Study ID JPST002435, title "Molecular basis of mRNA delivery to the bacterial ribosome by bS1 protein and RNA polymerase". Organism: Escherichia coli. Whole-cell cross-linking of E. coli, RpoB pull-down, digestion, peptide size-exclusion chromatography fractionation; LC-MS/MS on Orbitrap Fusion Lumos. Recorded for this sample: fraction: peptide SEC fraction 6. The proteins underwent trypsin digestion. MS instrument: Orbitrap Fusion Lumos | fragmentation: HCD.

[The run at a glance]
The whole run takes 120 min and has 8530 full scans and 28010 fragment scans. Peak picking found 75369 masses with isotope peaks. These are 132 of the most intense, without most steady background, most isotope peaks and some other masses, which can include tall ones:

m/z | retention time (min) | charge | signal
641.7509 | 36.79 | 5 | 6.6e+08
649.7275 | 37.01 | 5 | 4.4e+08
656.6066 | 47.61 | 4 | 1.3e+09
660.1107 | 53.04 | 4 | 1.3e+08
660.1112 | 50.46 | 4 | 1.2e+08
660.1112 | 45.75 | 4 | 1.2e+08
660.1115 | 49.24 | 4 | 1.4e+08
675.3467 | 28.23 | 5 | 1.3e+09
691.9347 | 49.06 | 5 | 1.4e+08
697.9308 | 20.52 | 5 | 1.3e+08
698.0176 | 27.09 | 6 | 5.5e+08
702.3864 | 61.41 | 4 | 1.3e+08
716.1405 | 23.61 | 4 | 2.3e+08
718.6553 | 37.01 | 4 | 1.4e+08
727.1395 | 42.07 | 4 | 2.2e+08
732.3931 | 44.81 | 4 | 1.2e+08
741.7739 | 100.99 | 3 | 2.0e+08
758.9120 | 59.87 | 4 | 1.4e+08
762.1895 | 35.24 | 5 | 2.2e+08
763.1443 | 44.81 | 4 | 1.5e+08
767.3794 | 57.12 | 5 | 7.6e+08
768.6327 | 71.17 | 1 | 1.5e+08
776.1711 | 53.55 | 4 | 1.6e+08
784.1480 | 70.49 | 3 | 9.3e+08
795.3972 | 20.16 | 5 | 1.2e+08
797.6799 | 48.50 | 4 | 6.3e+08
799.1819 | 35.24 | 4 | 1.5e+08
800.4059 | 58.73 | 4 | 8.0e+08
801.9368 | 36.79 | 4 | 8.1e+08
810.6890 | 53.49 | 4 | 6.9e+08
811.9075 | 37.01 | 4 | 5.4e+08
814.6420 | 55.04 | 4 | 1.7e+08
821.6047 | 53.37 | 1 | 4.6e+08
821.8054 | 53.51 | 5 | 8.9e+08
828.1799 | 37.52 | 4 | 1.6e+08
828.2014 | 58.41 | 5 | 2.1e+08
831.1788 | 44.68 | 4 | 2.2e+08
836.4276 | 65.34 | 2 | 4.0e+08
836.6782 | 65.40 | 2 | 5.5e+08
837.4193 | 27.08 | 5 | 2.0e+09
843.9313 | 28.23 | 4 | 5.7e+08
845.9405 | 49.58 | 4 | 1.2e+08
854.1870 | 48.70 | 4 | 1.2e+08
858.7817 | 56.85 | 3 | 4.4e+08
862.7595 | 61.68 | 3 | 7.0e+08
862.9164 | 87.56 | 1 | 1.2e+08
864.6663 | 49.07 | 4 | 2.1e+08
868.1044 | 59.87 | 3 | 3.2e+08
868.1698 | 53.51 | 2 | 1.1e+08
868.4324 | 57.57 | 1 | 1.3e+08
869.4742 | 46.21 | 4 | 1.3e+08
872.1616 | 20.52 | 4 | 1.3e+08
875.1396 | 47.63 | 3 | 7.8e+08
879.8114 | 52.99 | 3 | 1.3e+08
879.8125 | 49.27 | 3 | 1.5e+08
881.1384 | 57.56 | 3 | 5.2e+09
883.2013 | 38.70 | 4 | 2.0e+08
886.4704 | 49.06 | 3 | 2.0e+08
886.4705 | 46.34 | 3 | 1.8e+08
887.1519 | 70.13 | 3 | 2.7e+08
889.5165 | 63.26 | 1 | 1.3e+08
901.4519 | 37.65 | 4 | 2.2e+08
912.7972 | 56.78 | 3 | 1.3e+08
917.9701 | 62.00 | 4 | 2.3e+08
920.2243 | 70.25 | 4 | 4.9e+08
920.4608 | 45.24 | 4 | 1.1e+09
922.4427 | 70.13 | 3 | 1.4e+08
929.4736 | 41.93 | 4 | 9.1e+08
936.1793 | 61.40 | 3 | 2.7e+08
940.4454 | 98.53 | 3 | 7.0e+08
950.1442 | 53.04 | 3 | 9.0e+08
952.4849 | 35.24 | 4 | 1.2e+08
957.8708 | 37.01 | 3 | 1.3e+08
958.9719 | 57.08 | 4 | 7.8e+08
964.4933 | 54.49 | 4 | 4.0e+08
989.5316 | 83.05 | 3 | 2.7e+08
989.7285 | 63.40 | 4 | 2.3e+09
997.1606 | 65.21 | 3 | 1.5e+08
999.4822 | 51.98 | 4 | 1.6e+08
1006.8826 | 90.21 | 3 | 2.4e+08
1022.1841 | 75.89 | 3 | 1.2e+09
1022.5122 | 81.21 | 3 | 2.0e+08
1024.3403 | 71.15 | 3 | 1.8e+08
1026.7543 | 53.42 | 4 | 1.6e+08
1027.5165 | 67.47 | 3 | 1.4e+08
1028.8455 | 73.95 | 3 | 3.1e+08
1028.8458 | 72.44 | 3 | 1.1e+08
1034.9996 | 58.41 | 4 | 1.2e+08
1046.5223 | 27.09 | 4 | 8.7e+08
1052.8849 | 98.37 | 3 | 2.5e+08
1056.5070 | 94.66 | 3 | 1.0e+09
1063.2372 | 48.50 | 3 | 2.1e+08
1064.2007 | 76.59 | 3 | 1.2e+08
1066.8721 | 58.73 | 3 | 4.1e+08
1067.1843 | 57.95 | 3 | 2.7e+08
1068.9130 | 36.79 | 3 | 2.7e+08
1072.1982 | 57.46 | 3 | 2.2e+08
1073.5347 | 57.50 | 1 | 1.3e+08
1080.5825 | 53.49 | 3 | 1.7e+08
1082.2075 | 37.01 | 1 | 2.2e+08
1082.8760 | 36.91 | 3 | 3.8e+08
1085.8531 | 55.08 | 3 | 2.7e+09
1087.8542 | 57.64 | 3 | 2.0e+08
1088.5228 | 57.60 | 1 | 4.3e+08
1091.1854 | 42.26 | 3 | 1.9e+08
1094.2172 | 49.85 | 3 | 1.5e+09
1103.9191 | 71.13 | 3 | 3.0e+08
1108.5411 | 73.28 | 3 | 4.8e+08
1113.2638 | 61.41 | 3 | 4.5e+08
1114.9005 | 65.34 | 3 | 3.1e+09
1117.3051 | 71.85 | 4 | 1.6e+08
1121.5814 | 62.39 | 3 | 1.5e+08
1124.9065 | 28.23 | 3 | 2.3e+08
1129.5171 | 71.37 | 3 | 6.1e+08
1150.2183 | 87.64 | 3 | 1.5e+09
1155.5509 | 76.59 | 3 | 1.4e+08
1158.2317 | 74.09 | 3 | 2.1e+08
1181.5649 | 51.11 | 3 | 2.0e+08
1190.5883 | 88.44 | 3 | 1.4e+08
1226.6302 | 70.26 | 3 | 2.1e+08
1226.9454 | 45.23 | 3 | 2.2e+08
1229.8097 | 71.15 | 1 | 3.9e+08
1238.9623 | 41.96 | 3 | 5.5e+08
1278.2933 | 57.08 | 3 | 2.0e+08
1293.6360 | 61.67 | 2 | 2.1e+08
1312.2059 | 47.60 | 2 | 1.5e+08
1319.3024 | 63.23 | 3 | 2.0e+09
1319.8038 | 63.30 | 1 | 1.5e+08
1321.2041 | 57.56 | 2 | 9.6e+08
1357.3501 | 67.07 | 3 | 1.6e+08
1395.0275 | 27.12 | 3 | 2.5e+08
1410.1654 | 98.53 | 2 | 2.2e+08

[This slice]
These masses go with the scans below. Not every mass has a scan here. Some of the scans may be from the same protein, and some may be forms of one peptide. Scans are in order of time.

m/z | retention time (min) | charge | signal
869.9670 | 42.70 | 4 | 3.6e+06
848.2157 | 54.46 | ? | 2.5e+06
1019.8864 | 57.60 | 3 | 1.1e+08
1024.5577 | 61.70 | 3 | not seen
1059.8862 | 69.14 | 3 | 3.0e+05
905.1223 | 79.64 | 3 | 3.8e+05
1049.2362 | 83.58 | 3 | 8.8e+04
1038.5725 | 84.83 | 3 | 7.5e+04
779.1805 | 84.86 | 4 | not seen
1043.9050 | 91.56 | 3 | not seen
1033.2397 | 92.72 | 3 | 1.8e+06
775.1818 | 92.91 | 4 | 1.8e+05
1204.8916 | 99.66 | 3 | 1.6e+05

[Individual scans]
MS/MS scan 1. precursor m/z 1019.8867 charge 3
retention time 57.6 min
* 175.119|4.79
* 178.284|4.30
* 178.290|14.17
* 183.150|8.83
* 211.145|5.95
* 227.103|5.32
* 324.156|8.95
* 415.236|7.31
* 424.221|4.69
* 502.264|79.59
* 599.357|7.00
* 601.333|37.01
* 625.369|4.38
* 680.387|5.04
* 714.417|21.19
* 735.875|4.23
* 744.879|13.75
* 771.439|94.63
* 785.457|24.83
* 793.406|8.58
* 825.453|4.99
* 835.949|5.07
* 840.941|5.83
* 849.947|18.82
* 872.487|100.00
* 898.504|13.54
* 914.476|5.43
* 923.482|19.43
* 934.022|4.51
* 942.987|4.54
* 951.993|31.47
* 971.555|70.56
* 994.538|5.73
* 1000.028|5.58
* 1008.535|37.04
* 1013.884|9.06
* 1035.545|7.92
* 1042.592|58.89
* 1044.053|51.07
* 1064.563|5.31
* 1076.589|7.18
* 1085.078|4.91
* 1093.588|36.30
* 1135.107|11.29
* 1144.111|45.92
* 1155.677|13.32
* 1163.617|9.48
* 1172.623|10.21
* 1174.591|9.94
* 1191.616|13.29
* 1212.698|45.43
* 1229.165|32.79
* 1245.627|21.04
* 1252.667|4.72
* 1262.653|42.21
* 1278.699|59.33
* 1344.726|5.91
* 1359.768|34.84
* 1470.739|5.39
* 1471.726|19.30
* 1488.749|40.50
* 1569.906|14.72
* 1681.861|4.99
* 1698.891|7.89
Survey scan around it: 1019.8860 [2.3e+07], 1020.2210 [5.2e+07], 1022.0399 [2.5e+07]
Matched peaks:
175.119: y1 +R
502.264: y4 +PTE
601.333: y5 +V
714.417: y6 +I
771.439: y7 +G
872.487: y8 +T
971.555: y9 +V
1042.592: y10 +A
1155.677: y11 +L
1212.698: y12 +G
1359.768: y13 +F
680.387: y13²⁺
1569.906: y15 +PI
785.457: y15²⁺
898.504: y17²⁺ +PE
934.022: y18²⁺ +A
1252.667: y25²⁺
1344.726: y27²⁺ +AL
625.369: b7
1076.589: b12
1191.616: b13 +D
1262.653: b14 +A
1488.749: b16 +PE
744.879: b16²⁺
793.406: b17²⁺ +P
1698.891: b18 +I
849.947: b18²⁺
923.482: b19²⁺ +F
951.993: b20²⁺ +G
1008.535: b21²⁺ +L
1044.053: b22²⁺ +A
1093.588: b23²⁺ +V
1144.111: b24²⁺ +T
1172.623: b25²⁺ +G
1229.165: b26²⁺ +I
1278.699: b27²⁺ +V
424.221: b5-NH3
1174.591: b13-NH3
1245.627: b14-NH3
1470.739: b16-H2O
1471.726: b16-NH3
735.875: b16-H2O²⁺
1681.861: b18-NH3
840.941: b18-H2O²⁺
914.476: b19-H2O²⁺
942.987: b20-H2O²⁺
1000.028: b21-NH3²⁺
1035.545: b22-NH3²⁺
1085.078: b23-NH3²⁺
1135.107: b24-H2O²⁺
1163.617: b25-H2O²⁺
1013.884: precursor-H2O³⁺
183.150: PI-CO internal
211.145: PI internal
227.103: PE internal
324.156: PEP internal
415.236: PIFG internal
599.357: PIFGLA internal
Candidate sequences:
  QAGIALAGGHSIDAPEPIFGLAVTGIVPTER	0.99

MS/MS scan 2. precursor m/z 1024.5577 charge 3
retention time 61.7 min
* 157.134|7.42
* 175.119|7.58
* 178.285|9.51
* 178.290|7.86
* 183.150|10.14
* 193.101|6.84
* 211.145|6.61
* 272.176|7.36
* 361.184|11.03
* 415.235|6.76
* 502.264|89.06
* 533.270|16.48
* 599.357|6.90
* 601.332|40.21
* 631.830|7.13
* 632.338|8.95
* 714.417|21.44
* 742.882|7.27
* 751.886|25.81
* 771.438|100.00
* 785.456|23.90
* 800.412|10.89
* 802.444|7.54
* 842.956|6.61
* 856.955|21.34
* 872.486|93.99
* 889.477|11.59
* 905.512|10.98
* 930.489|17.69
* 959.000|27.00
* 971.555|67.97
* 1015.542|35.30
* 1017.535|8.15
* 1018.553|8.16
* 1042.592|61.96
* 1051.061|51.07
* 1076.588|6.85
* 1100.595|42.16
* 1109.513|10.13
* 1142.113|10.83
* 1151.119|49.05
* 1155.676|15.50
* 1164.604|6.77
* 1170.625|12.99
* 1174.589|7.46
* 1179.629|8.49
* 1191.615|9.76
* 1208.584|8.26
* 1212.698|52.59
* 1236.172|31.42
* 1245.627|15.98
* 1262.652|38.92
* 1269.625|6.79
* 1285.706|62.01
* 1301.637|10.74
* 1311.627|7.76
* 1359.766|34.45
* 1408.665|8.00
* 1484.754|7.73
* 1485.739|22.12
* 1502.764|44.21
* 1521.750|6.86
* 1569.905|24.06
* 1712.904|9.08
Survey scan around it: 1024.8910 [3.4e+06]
Relative to scan 1, this peptide measures about 14.01 Da heavier. The peaks in common include scan 1's y8, y9, y10, y11, y12, y13, y15 and y15²⁺. Moved by the same mass, divided by the ion's charge: scan 1's b16 to 1502.764, b16²⁺ to 751.886, b17²⁺ to 800.412, b18 to 1712.904, b18²⁺ to 856.955.
Matched peaks:
175.119: y1 +R
502.264: y4 +PTE
601.332: y5 +V
714.417: y6 +I
771.438: y7 +G
872.486: y8 +T
971.555: y9 +V
1042.592: y10 +A
1155.676: y11 +L
1212.698: y12 +G
1359.766: y13 +F
1569.905: y15 +PI
785.456: y15²⁺
905.512: y17²⁺ +PE[Methyl]
1076.588: b12
1191.615: b13 +D
1262.652: b14 +A
631.830: b14²⁺
1502.764: b16 +PE[Methyl]
751.886: b16²⁺
800.412: b17²⁺ +P
1712.904: b18 +I
856.955: b18²⁺
930.489: b19²⁺ +F
959.000: b20²⁺ +G
1015.542: b21²⁺ +L
1051.061: b22²⁺ +A
1100.595: b23²⁺ +V
1151.119: b24²⁺ +T
1179.629: b25²⁺ +G
1236.172: b26²⁺ +I
1285.706: b27²⁺ +V
1174.589: b13-NH3
1245.627: b14-NH3
1484.754: b16-H2O
1485.739: b16-NH3
742.882: b16-H2O²⁺
1142.113: b24-H2O²⁺
1170.625: b25-H2O²⁺
1018.553: precursor-H2O³⁺
183.150: PI-CO internal
211.145: PI internal
415.235: PIFG internal
599.357: PIFGLA internal
Candidate sequences:
  QAGIALAGGHSIDAPE[Methyl]PIFGLAVTGIVPTER	0.90

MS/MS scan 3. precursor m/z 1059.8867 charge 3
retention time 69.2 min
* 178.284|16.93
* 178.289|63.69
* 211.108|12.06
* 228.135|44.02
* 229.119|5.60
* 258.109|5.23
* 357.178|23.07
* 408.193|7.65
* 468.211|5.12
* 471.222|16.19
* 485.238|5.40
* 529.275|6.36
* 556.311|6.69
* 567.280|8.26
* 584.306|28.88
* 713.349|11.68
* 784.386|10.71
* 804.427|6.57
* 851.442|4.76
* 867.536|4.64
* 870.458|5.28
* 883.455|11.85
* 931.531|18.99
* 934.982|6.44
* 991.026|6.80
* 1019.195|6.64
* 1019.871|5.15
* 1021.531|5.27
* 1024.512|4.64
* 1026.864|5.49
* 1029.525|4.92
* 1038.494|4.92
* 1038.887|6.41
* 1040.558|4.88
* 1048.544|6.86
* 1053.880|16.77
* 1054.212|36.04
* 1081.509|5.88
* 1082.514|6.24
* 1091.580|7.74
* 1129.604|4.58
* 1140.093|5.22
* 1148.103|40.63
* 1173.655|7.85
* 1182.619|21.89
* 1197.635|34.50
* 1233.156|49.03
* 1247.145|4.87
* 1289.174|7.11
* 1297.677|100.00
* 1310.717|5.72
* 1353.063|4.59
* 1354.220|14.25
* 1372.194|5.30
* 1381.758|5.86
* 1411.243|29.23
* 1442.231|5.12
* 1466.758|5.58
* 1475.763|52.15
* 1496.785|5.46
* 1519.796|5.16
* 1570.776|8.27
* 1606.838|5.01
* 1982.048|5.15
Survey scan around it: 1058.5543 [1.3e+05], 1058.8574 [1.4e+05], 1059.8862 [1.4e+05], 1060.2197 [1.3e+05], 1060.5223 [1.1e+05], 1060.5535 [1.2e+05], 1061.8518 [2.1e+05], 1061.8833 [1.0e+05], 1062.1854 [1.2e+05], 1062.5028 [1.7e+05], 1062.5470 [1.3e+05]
Matched peaks:
408.193: y3 +M[Oxidation]NK
931.531: y8
1173.655: y10 +EI
1381.758: y12 +AH
1496.785: y13 +D
991.026: y17²⁺
1040.558: y18²⁺ +V
1148.103: y20²⁺ +NT
1233.156: y22²⁺ +AV
1297.677: y23²⁺ +E
1354.220: y24²⁺ +I
1411.243: y25²⁺ +N
1475.763: y26²⁺ +E
1026.864: y27³⁺ +Q
228.135: b2 +VQ
357.178: b3 +E
471.222: b4 +N
584.306: b5 +I
713.349: b6 +E
784.386: b7 +A
883.455: b8 +V
867.536: y8-CH4SO
1289.174: y23-NH3²⁺
1466.758: y26-H2O²⁺
211.108: b2-NH3
567.280: b5-NH3
556.311: a5
1053.880: precursor-H2O³⁺
1054.212: precursor-NH3³⁺
229.119: ID internal
258.109: QE internal
485.238: QENI internal
Candidate sequences:
  VQENIEAVNTVLEEIDAHEIPTLLVM[Oxidation]NK	0.99

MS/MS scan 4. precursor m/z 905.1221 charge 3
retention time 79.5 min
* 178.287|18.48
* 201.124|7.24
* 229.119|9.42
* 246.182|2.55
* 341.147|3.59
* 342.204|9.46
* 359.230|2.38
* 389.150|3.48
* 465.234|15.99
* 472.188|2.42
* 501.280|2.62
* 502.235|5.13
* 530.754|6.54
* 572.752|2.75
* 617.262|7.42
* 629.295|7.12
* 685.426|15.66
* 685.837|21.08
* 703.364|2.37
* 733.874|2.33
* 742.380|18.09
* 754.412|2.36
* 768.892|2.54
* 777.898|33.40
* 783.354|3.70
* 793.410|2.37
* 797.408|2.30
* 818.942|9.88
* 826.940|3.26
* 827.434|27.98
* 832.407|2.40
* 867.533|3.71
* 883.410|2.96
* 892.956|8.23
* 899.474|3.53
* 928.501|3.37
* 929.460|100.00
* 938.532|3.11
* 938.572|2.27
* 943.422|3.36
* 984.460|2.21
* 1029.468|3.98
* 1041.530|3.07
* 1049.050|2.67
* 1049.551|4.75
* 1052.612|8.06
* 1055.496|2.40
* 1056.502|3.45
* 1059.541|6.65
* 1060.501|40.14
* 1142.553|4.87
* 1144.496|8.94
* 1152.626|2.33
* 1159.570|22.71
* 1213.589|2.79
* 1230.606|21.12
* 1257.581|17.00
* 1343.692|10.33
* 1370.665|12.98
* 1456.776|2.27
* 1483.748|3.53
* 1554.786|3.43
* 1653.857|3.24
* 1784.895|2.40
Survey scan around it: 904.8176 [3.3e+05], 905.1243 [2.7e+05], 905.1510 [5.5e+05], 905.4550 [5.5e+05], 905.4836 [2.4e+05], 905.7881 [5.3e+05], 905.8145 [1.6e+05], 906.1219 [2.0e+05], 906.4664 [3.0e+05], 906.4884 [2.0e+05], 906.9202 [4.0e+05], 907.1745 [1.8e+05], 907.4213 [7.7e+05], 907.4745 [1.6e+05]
Matched peaks:
246.182: y2 +VK
703.364: y6
832.407: y7 +E
929.460: y8 +P
465.234: y8²⁺
1060.501: y9 +M
530.754: y9²⁺
1159.570: y10 +V
1230.606: y11 +A
1343.692: y12 +L
1456.776: y13 +L
1049.050: y20²⁺
229.119: b2 +DL
342.204: b3 +L
502.235: b4 +C[Carbamidomethyl]
617.262: b5 +D
943.422: b8 +PQT
1144.496: b11 +SGG
1257.581: b12 +L
1370.665: b13 +L
1483.748: b14 +L
1554.786: b15 +A
1653.857: b16 +V
1784.895: b17 +M
1142.553: y10-NH3
1213.589: y11-NH3
201.124: a2
341.147: DPQ internal
389.150: LC[Carbamidomethyl]D internal
1049.551: y20²⁺+i
Candidate sequences:
  DLLC[Carbamidomethyl]DPQTSGGLLLAVMPEAE[Methyl]NEVK	0.45
  DLLC[Carbamidomethyl]DPQTSGGLLLAVMPEAENE[Methyl]VK	0.45
  other	0.10
Too few site-determining ions to place the modification firmly.

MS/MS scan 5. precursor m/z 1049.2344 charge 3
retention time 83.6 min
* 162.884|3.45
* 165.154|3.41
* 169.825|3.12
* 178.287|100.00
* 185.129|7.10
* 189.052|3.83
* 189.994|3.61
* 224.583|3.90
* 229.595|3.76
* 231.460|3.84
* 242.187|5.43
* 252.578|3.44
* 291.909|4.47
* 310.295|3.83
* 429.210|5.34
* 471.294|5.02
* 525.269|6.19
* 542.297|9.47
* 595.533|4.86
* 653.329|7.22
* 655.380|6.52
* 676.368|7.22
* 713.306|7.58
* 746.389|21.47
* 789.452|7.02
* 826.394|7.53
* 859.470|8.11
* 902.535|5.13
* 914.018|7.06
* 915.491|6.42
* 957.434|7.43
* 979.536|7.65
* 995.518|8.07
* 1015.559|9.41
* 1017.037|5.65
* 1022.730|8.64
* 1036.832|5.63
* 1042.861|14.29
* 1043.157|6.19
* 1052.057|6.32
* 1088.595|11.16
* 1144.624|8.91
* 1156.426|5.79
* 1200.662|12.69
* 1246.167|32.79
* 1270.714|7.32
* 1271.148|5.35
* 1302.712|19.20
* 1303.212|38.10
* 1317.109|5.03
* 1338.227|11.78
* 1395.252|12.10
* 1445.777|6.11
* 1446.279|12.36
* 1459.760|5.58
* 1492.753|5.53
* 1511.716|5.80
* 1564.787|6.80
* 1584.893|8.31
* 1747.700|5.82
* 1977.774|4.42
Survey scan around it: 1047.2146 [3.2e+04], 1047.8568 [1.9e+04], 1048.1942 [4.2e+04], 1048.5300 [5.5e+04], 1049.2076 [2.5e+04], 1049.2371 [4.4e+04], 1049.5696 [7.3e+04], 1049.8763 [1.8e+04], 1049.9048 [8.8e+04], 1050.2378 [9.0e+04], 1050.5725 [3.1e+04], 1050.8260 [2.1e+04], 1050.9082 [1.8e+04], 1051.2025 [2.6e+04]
Matched peaks:
471.294: y4
746.389: y6 +GW[Dioxidation]
859.470: y7 +L
1584.893: y14
914.018: y17²⁺ +GGK
979.536: y18²⁺ +M
1088.595: y20²⁺ +FA
1246.167: y23²⁺ +SDI
1302.712: y24²⁺ +I
1338.227: y25²⁺ +A
1395.252: y26²⁺ +N
1445.777: y27²⁺ +T
185.129: b2 +IA
542.297: b6
655.380: b7 +I
995.518: b20²⁺
1052.057: b21²⁺ +I
1200.662: b24²⁺ +AIL
1270.714: y24-CH4SO²⁺
525.269: b6-NH3
1303.212: y24²⁺+i
1446.279: y27²⁺+i
Candidate sequences:
  IAATNAISDIFAMGGKPIM[Oxidation]AIAILGW[Dioxidation]PINK	0.85
  other	0.15

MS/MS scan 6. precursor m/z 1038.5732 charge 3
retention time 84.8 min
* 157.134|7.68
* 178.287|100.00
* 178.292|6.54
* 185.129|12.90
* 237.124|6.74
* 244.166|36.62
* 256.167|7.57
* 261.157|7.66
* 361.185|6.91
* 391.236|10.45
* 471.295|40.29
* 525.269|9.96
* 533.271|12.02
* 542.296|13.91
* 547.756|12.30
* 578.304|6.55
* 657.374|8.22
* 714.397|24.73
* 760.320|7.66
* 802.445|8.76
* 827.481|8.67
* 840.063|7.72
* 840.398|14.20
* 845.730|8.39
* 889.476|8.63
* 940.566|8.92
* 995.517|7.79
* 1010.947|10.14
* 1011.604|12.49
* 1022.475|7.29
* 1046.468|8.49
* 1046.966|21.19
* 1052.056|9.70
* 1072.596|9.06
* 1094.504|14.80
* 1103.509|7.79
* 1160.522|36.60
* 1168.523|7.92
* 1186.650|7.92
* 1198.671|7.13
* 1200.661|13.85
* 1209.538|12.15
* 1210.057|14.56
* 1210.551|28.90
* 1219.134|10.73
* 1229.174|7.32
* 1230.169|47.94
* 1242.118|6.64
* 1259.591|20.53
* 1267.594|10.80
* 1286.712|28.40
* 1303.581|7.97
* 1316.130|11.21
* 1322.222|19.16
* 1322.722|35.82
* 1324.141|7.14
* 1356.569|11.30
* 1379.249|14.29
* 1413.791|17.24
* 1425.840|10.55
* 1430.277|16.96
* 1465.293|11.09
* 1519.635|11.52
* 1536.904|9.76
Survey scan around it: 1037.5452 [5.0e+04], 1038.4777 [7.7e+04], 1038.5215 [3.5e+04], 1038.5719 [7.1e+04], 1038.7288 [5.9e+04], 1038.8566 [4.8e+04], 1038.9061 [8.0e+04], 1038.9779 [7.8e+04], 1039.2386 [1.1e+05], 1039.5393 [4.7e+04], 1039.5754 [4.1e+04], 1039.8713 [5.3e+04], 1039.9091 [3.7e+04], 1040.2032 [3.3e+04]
Against scan 5, this peptide measures about 31.98 Da lighter. The peaks in common include that scan's b2, b6, b20²⁺, b21²⁺, b24²⁺ and y4. Moved by the same mass, divided by the ion's charge: scan 5's y6 to 714.397, y7 to 827.481, y20²⁺ to 1072.596, y23²⁺ to 1230.169, y24²⁺ to 1286.712.
Matched peaks:
261.157: y2 +NK
471.295: y4 +PI
657.374: y5 +W
714.397: y6 +G
827.481: y7 +L
940.566: y8 +I
1011.604: y9 +A
1536.904: y14
1072.596: y20²⁺
1186.650: y22²⁺ +DI
1230.169: y23²⁺ +S
1286.712: y24²⁺ +I
1379.249: y26²⁺ +NA
1465.293: y28²⁺ +AT
185.129: b2 +IA
256.167: b3 +A
542.296: b6 +TNA
995.517: b20²⁺
1052.056: b21²⁺ +I
1200.661: b24²⁺ +AIL
1229.174: b25²⁺ +G
1322.222: b26²⁺ +W
525.269: b6-NH3
157.134: a2
1322.722: b26²⁺+i
Candidate sequences:
  IAATNAISDIFAM[Oxidation]GGKPIMAIAILGWPINK	0.90
  IAATNAISDIFAMGGKPIM[Oxidation]AIAILGWPINK	0.10
Too few site-determining ions to place the modification firmly.

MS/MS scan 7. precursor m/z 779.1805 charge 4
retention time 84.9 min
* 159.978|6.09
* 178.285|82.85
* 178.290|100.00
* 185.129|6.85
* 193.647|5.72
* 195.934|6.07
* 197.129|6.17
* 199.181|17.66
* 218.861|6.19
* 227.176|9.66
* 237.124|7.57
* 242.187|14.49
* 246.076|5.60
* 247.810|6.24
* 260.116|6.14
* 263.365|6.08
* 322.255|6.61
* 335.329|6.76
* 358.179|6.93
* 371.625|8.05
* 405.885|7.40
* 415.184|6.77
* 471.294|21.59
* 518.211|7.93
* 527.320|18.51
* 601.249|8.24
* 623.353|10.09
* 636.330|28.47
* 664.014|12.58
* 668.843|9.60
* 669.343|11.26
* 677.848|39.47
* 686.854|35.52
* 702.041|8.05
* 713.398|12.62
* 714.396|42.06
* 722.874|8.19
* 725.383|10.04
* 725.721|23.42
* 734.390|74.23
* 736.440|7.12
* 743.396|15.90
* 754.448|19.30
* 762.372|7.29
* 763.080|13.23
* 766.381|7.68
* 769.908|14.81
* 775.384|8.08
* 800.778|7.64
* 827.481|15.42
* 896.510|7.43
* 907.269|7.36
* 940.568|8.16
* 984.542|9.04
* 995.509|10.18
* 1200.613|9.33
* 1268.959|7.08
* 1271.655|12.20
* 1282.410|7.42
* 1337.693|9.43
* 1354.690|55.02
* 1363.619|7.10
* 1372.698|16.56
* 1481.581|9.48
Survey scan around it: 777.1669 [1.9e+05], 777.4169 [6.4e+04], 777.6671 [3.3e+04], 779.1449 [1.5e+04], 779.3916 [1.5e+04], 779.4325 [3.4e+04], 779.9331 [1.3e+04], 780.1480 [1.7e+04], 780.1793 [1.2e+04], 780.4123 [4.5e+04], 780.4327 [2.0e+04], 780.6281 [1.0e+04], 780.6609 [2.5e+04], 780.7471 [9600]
Matched peaks:
471.294: y4
714.396: y6 +GW
827.481: y7 +L
940.568: y8 +I
185.129: b2 +IA
995.509: b20²⁺
725.383: b8-NH3
Candidate sequences:
  IAATNAISDIFAMGGKPIM[Oxidation]AIAILGWPINK	0.35
  IAATNAISDIFAM[Oxidation]GGKPIMAIAILGWPINK	0.25
  other	0.40
Too few site-determining ions to place the modification firmly.

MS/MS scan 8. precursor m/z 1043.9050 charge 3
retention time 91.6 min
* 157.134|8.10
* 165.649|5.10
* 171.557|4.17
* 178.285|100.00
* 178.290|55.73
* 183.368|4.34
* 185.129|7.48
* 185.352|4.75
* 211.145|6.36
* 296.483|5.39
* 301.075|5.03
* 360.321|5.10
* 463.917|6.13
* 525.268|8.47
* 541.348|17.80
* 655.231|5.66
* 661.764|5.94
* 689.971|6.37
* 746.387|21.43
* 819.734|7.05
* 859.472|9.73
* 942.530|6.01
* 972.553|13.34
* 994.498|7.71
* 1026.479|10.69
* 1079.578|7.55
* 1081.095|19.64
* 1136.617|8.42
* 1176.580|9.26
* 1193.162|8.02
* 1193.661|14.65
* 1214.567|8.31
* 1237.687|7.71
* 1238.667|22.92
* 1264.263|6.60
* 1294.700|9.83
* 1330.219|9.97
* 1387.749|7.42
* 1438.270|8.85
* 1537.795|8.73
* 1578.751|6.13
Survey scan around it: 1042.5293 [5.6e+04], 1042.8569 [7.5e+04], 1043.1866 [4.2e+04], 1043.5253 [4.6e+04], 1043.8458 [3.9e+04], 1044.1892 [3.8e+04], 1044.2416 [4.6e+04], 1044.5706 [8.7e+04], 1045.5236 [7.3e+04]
Matched peaks:
746.387: y6
859.472: y7 +L
972.553: y8 +I
1294.700: y24²⁺
185.129: b2 +IA
1079.578: b22²⁺
1330.219: b26²⁺
525.268: b6-NH3
157.134: a2
Candidate sequences:
  IAATNAISDIFAMGGKPIMAIAILGW[Dioxidation]PINK	0.25
  other	0.75

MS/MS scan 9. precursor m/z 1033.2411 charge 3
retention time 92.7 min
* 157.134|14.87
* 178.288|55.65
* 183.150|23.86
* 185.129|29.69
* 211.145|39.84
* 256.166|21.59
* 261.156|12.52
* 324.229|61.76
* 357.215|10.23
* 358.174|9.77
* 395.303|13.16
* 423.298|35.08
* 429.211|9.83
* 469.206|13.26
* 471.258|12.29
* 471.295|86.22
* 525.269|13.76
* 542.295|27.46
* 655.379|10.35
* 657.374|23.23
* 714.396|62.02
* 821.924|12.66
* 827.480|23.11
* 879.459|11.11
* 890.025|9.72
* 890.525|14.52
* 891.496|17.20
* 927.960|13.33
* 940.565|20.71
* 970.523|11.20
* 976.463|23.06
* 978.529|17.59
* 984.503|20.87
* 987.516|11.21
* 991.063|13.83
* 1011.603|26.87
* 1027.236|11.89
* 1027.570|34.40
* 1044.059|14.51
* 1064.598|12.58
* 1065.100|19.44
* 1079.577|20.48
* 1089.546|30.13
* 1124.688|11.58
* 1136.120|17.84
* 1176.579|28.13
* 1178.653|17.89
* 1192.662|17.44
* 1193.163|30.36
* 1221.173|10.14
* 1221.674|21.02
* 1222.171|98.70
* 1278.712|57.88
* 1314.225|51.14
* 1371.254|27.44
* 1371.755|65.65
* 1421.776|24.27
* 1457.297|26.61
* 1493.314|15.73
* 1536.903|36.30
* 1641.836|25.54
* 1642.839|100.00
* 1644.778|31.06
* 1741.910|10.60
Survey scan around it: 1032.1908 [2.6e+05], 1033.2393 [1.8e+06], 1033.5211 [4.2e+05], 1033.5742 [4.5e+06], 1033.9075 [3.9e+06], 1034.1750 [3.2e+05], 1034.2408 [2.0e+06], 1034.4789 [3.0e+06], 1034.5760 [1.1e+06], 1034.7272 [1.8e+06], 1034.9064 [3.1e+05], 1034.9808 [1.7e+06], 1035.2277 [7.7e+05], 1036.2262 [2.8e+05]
Compared with scan 6, the neutral mass is about 16.00 Da lighter. Shared peaks include scan 6's y2, y4, y5, y6, y7, y8, y9 and y14. Moved by the same mass, divided by the ion's charge: scan 6's b20²⁺ to 987.516, b21²⁺ to 1044.059, b24²⁺ to 1192.662, b25²⁺ to 1221.173, y20²⁺ to 1064.598.
Matched peaks:
261.156: y2 +NK
471.295: y4 +PI
657.374: y5 +W
714.396: y6 +G
827.480: y7 +L
940.565: y8 +I
1011.603: y9 +A
1124.688: y10 +I
1536.903: y14
890.025: y17²⁺ +GGK
991.063: y19²⁺ +AM
1064.598: y20²⁺ +F
1178.653: y22²⁺ +DI
1222.171: y23²⁺ +S
1278.712: y24²⁺ +I
1371.254: y26²⁺ +NA
1421.776: y27²⁺ +T
1457.297: y28²⁺ +A
185.129: b2 +IA
256.166: b3 +A
357.215: b4 +T
471.258: b5 +N
542.295: b6 +A
655.379: b7 +I
970.523: b10 +SDI
987.516: b20²⁺
1044.059: b21²⁺ +I
1079.577: b22²⁺ +A
1136.120: b23²⁺ +I
1192.662: b24²⁺ +L
1221.173: b25²⁺ +G
525.269: b6-NH3
1641.836: b17-NH3
157.134: a2
1027.236: precursor-H2O³⁺
1027.570: precursor-NH3³⁺
183.150: PI-CO internal
211.145: PI internal
358.174: AATN internal
890.525: y17²⁺+i
1065.100: y20²⁺+i
1193.163: b24²⁺+i
1221.674: b25²⁺+i
1371.755: y26²⁺+i
Candidate sequences:
  IAATNAISDIFAMGGKPIMAIAILGWPINK	0.99

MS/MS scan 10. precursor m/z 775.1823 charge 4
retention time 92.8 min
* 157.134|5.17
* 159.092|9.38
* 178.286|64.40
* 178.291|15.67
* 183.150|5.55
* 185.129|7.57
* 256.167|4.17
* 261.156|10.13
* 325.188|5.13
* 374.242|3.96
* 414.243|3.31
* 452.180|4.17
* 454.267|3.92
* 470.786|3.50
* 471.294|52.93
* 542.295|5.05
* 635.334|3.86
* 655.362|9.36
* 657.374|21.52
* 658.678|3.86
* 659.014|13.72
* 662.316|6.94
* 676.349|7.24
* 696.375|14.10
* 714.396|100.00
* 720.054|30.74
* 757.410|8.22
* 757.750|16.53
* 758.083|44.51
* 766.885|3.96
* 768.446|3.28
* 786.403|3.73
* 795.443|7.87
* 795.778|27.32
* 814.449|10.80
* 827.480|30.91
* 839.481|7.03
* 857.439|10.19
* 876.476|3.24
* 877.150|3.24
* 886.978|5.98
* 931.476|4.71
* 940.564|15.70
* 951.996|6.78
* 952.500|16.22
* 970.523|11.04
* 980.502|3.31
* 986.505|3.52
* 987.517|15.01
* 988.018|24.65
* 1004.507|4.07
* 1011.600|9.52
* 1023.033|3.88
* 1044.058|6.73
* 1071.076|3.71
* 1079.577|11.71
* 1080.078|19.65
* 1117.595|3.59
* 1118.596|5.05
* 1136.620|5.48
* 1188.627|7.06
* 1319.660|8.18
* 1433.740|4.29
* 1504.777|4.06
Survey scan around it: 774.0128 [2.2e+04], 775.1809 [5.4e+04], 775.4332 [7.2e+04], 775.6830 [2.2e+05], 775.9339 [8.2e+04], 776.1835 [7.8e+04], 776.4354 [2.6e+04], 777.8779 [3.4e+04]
The same neutral mass as scan 9, at another charge and at about the same time. Shared peaks include scan 9's b22²⁺, y2, y4, y5, y6, y7, y8 and y9.
Matched peaks:
261.156: y2 +NK
374.242: y3 +I
471.294: y4 +P
657.374: y5 +W
714.396: y6 +G
827.480: y7 +L
414.243: y7²⁺
940.564: y8 +I
470.786: y8²⁺
1011.600: y9 +A
185.129: b2 +IA
256.167: b3 +A
542.295: b6 +TNA
857.439: b9 +ISD
970.523: b10 +I
1117.595: b11 +F
1188.627: b12 +A
1319.660: b13 +M
951.996: b19²⁺
987.517: b20²⁺ +A
1044.058: b21²⁺ +I
1079.577: b22²⁺ +A
454.267: y4-NH3
157.134: a2
325.188: PIN internal
159.092: imm. W
988.018: b20²⁺+i
1080.078: b22²⁺+i
Candidate sequences:
  IAATNAISDIFAMGGKPIMAIAILGWPINK	0.99

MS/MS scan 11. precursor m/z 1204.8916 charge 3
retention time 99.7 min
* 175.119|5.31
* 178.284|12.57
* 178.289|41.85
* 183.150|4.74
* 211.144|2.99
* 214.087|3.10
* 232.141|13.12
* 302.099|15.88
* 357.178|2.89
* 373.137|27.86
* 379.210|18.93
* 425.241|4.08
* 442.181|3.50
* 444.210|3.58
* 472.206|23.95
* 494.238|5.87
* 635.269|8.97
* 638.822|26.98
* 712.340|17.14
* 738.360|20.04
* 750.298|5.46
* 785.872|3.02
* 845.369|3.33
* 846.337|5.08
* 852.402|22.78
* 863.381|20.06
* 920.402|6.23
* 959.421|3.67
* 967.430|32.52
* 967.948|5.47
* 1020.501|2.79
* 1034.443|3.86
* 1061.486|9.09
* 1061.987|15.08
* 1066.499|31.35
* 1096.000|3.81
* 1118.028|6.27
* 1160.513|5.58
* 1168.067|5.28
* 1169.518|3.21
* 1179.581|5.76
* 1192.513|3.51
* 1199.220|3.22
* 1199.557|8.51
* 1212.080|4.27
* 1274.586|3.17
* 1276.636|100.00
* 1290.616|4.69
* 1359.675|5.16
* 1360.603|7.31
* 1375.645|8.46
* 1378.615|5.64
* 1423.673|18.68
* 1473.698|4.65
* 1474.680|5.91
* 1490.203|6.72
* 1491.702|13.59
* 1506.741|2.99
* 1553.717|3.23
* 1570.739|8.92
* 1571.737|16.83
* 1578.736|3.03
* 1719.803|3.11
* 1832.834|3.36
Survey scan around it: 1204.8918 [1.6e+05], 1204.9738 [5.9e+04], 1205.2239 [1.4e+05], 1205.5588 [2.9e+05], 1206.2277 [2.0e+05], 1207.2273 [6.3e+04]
Matched peaks:
175.119: y1 +R
232.141: y2 +G
379.210: y3 +F
494.238: y4 +D
738.360: y6 +PF
852.402: y7 +N
967.430: y8 +D
1066.499: y9 +V
1179.581: y10 +I
1276.636: y11 +P
638.822: y11²⁺
1423.673: y12 +M[Oxidation]
712.340: y12²⁺
1570.739: y13 +F
785.872: y13²⁺
1832.834: y15 +DF
1061.486: y18²⁺ +STT
1118.028: y19²⁺ +I
1375.645: y25²⁺
302.099: b3 +DDA
373.137: b4 +A
472.206: b5 +V
635.269: b6 +Y
750.298: b7 +D
863.381: b8 +L
920.402: b9 +G
1034.443: b10 +N
1192.513: b12 +GT
1378.615: b14 +SV
1491.702: b15 +I
1578.736: b16 +S
1359.675: y12-CH4SO
1506.741: y13-CH4SO
1553.717: y13-NH3
845.369: b8-H2O
1360.603: b14-H2O
1473.698: b15-H2O
1474.680: b15-NH3
444.210: a5
1199.220: precursor-NH3³⁺
183.150: PI-CO internal
211.144: PI internal
357.178: DAAV internal
425.241: PIVD internal
442.181: FFM[Oxidation] internal
1061.987: y18²⁺+i
1199.557: precursor-NH3³⁺+i
1571.737: y13+i
Candidate sequences:
  DDAAVYDLGNGTSVISTTDFFM[Oxidation]PIVDNPFDFGR	0.99

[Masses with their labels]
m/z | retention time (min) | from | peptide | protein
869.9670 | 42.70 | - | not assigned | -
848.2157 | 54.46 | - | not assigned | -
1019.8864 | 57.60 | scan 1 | QAGIALAGGHSIDAPEPIFGLAVTGIVPTER | selD
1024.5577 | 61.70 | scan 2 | QAGIALAGGHSIDAPE[Methyl]PIFGLAVTGIVPTER | selD
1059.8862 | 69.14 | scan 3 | VQENIEAVNTVLEEIDAHEIPTLLVM[Oxidation]NK | hflX
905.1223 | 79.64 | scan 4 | DLLC[Carbamidomethyl]DPQTSGGLLLAVMPEAE[Methyl]NEVK (site uncertain) | selD
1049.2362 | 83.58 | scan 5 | IAATNAISDIFAMGGKPIM[Oxidation]AIAILGW[Dioxidation]PINK | selD
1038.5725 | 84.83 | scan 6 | IAATNAISDIFAM[Oxidation]GGKPIMAIAILGWPINK (site uncertain) | selD
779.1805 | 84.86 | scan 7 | IAATNAISDIFAMGGKPIM[Oxidation]AIAILGWPINK (only a guess) | selD, if the peptide is right
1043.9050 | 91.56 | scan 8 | IAATNAISDIFAMGGKPIMAIAILGW[Dioxidation]PINK (only a guess) | selD, if the peptide is right
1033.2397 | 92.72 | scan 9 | IAATNAISDIFAMGGKPIMAIAILGWPINK | selD
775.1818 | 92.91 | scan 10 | IAATNAISDIFAMGGKPIMAIAILGWPINK | selD
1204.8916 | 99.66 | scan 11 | DDAAVYDLGNGTSVISTTDFFM[Oxidation]PIVDNPFDFGR | selD

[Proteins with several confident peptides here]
- Scans 1, 2, 4, 5, 6, 9, 10 and 11: 4 peptides of Selenide, water dikinase (selD, P66794). These scans cover residues 50-112, 131-161 and 294-318 of its 347 residues. Scans 7 and 8 may belong here too.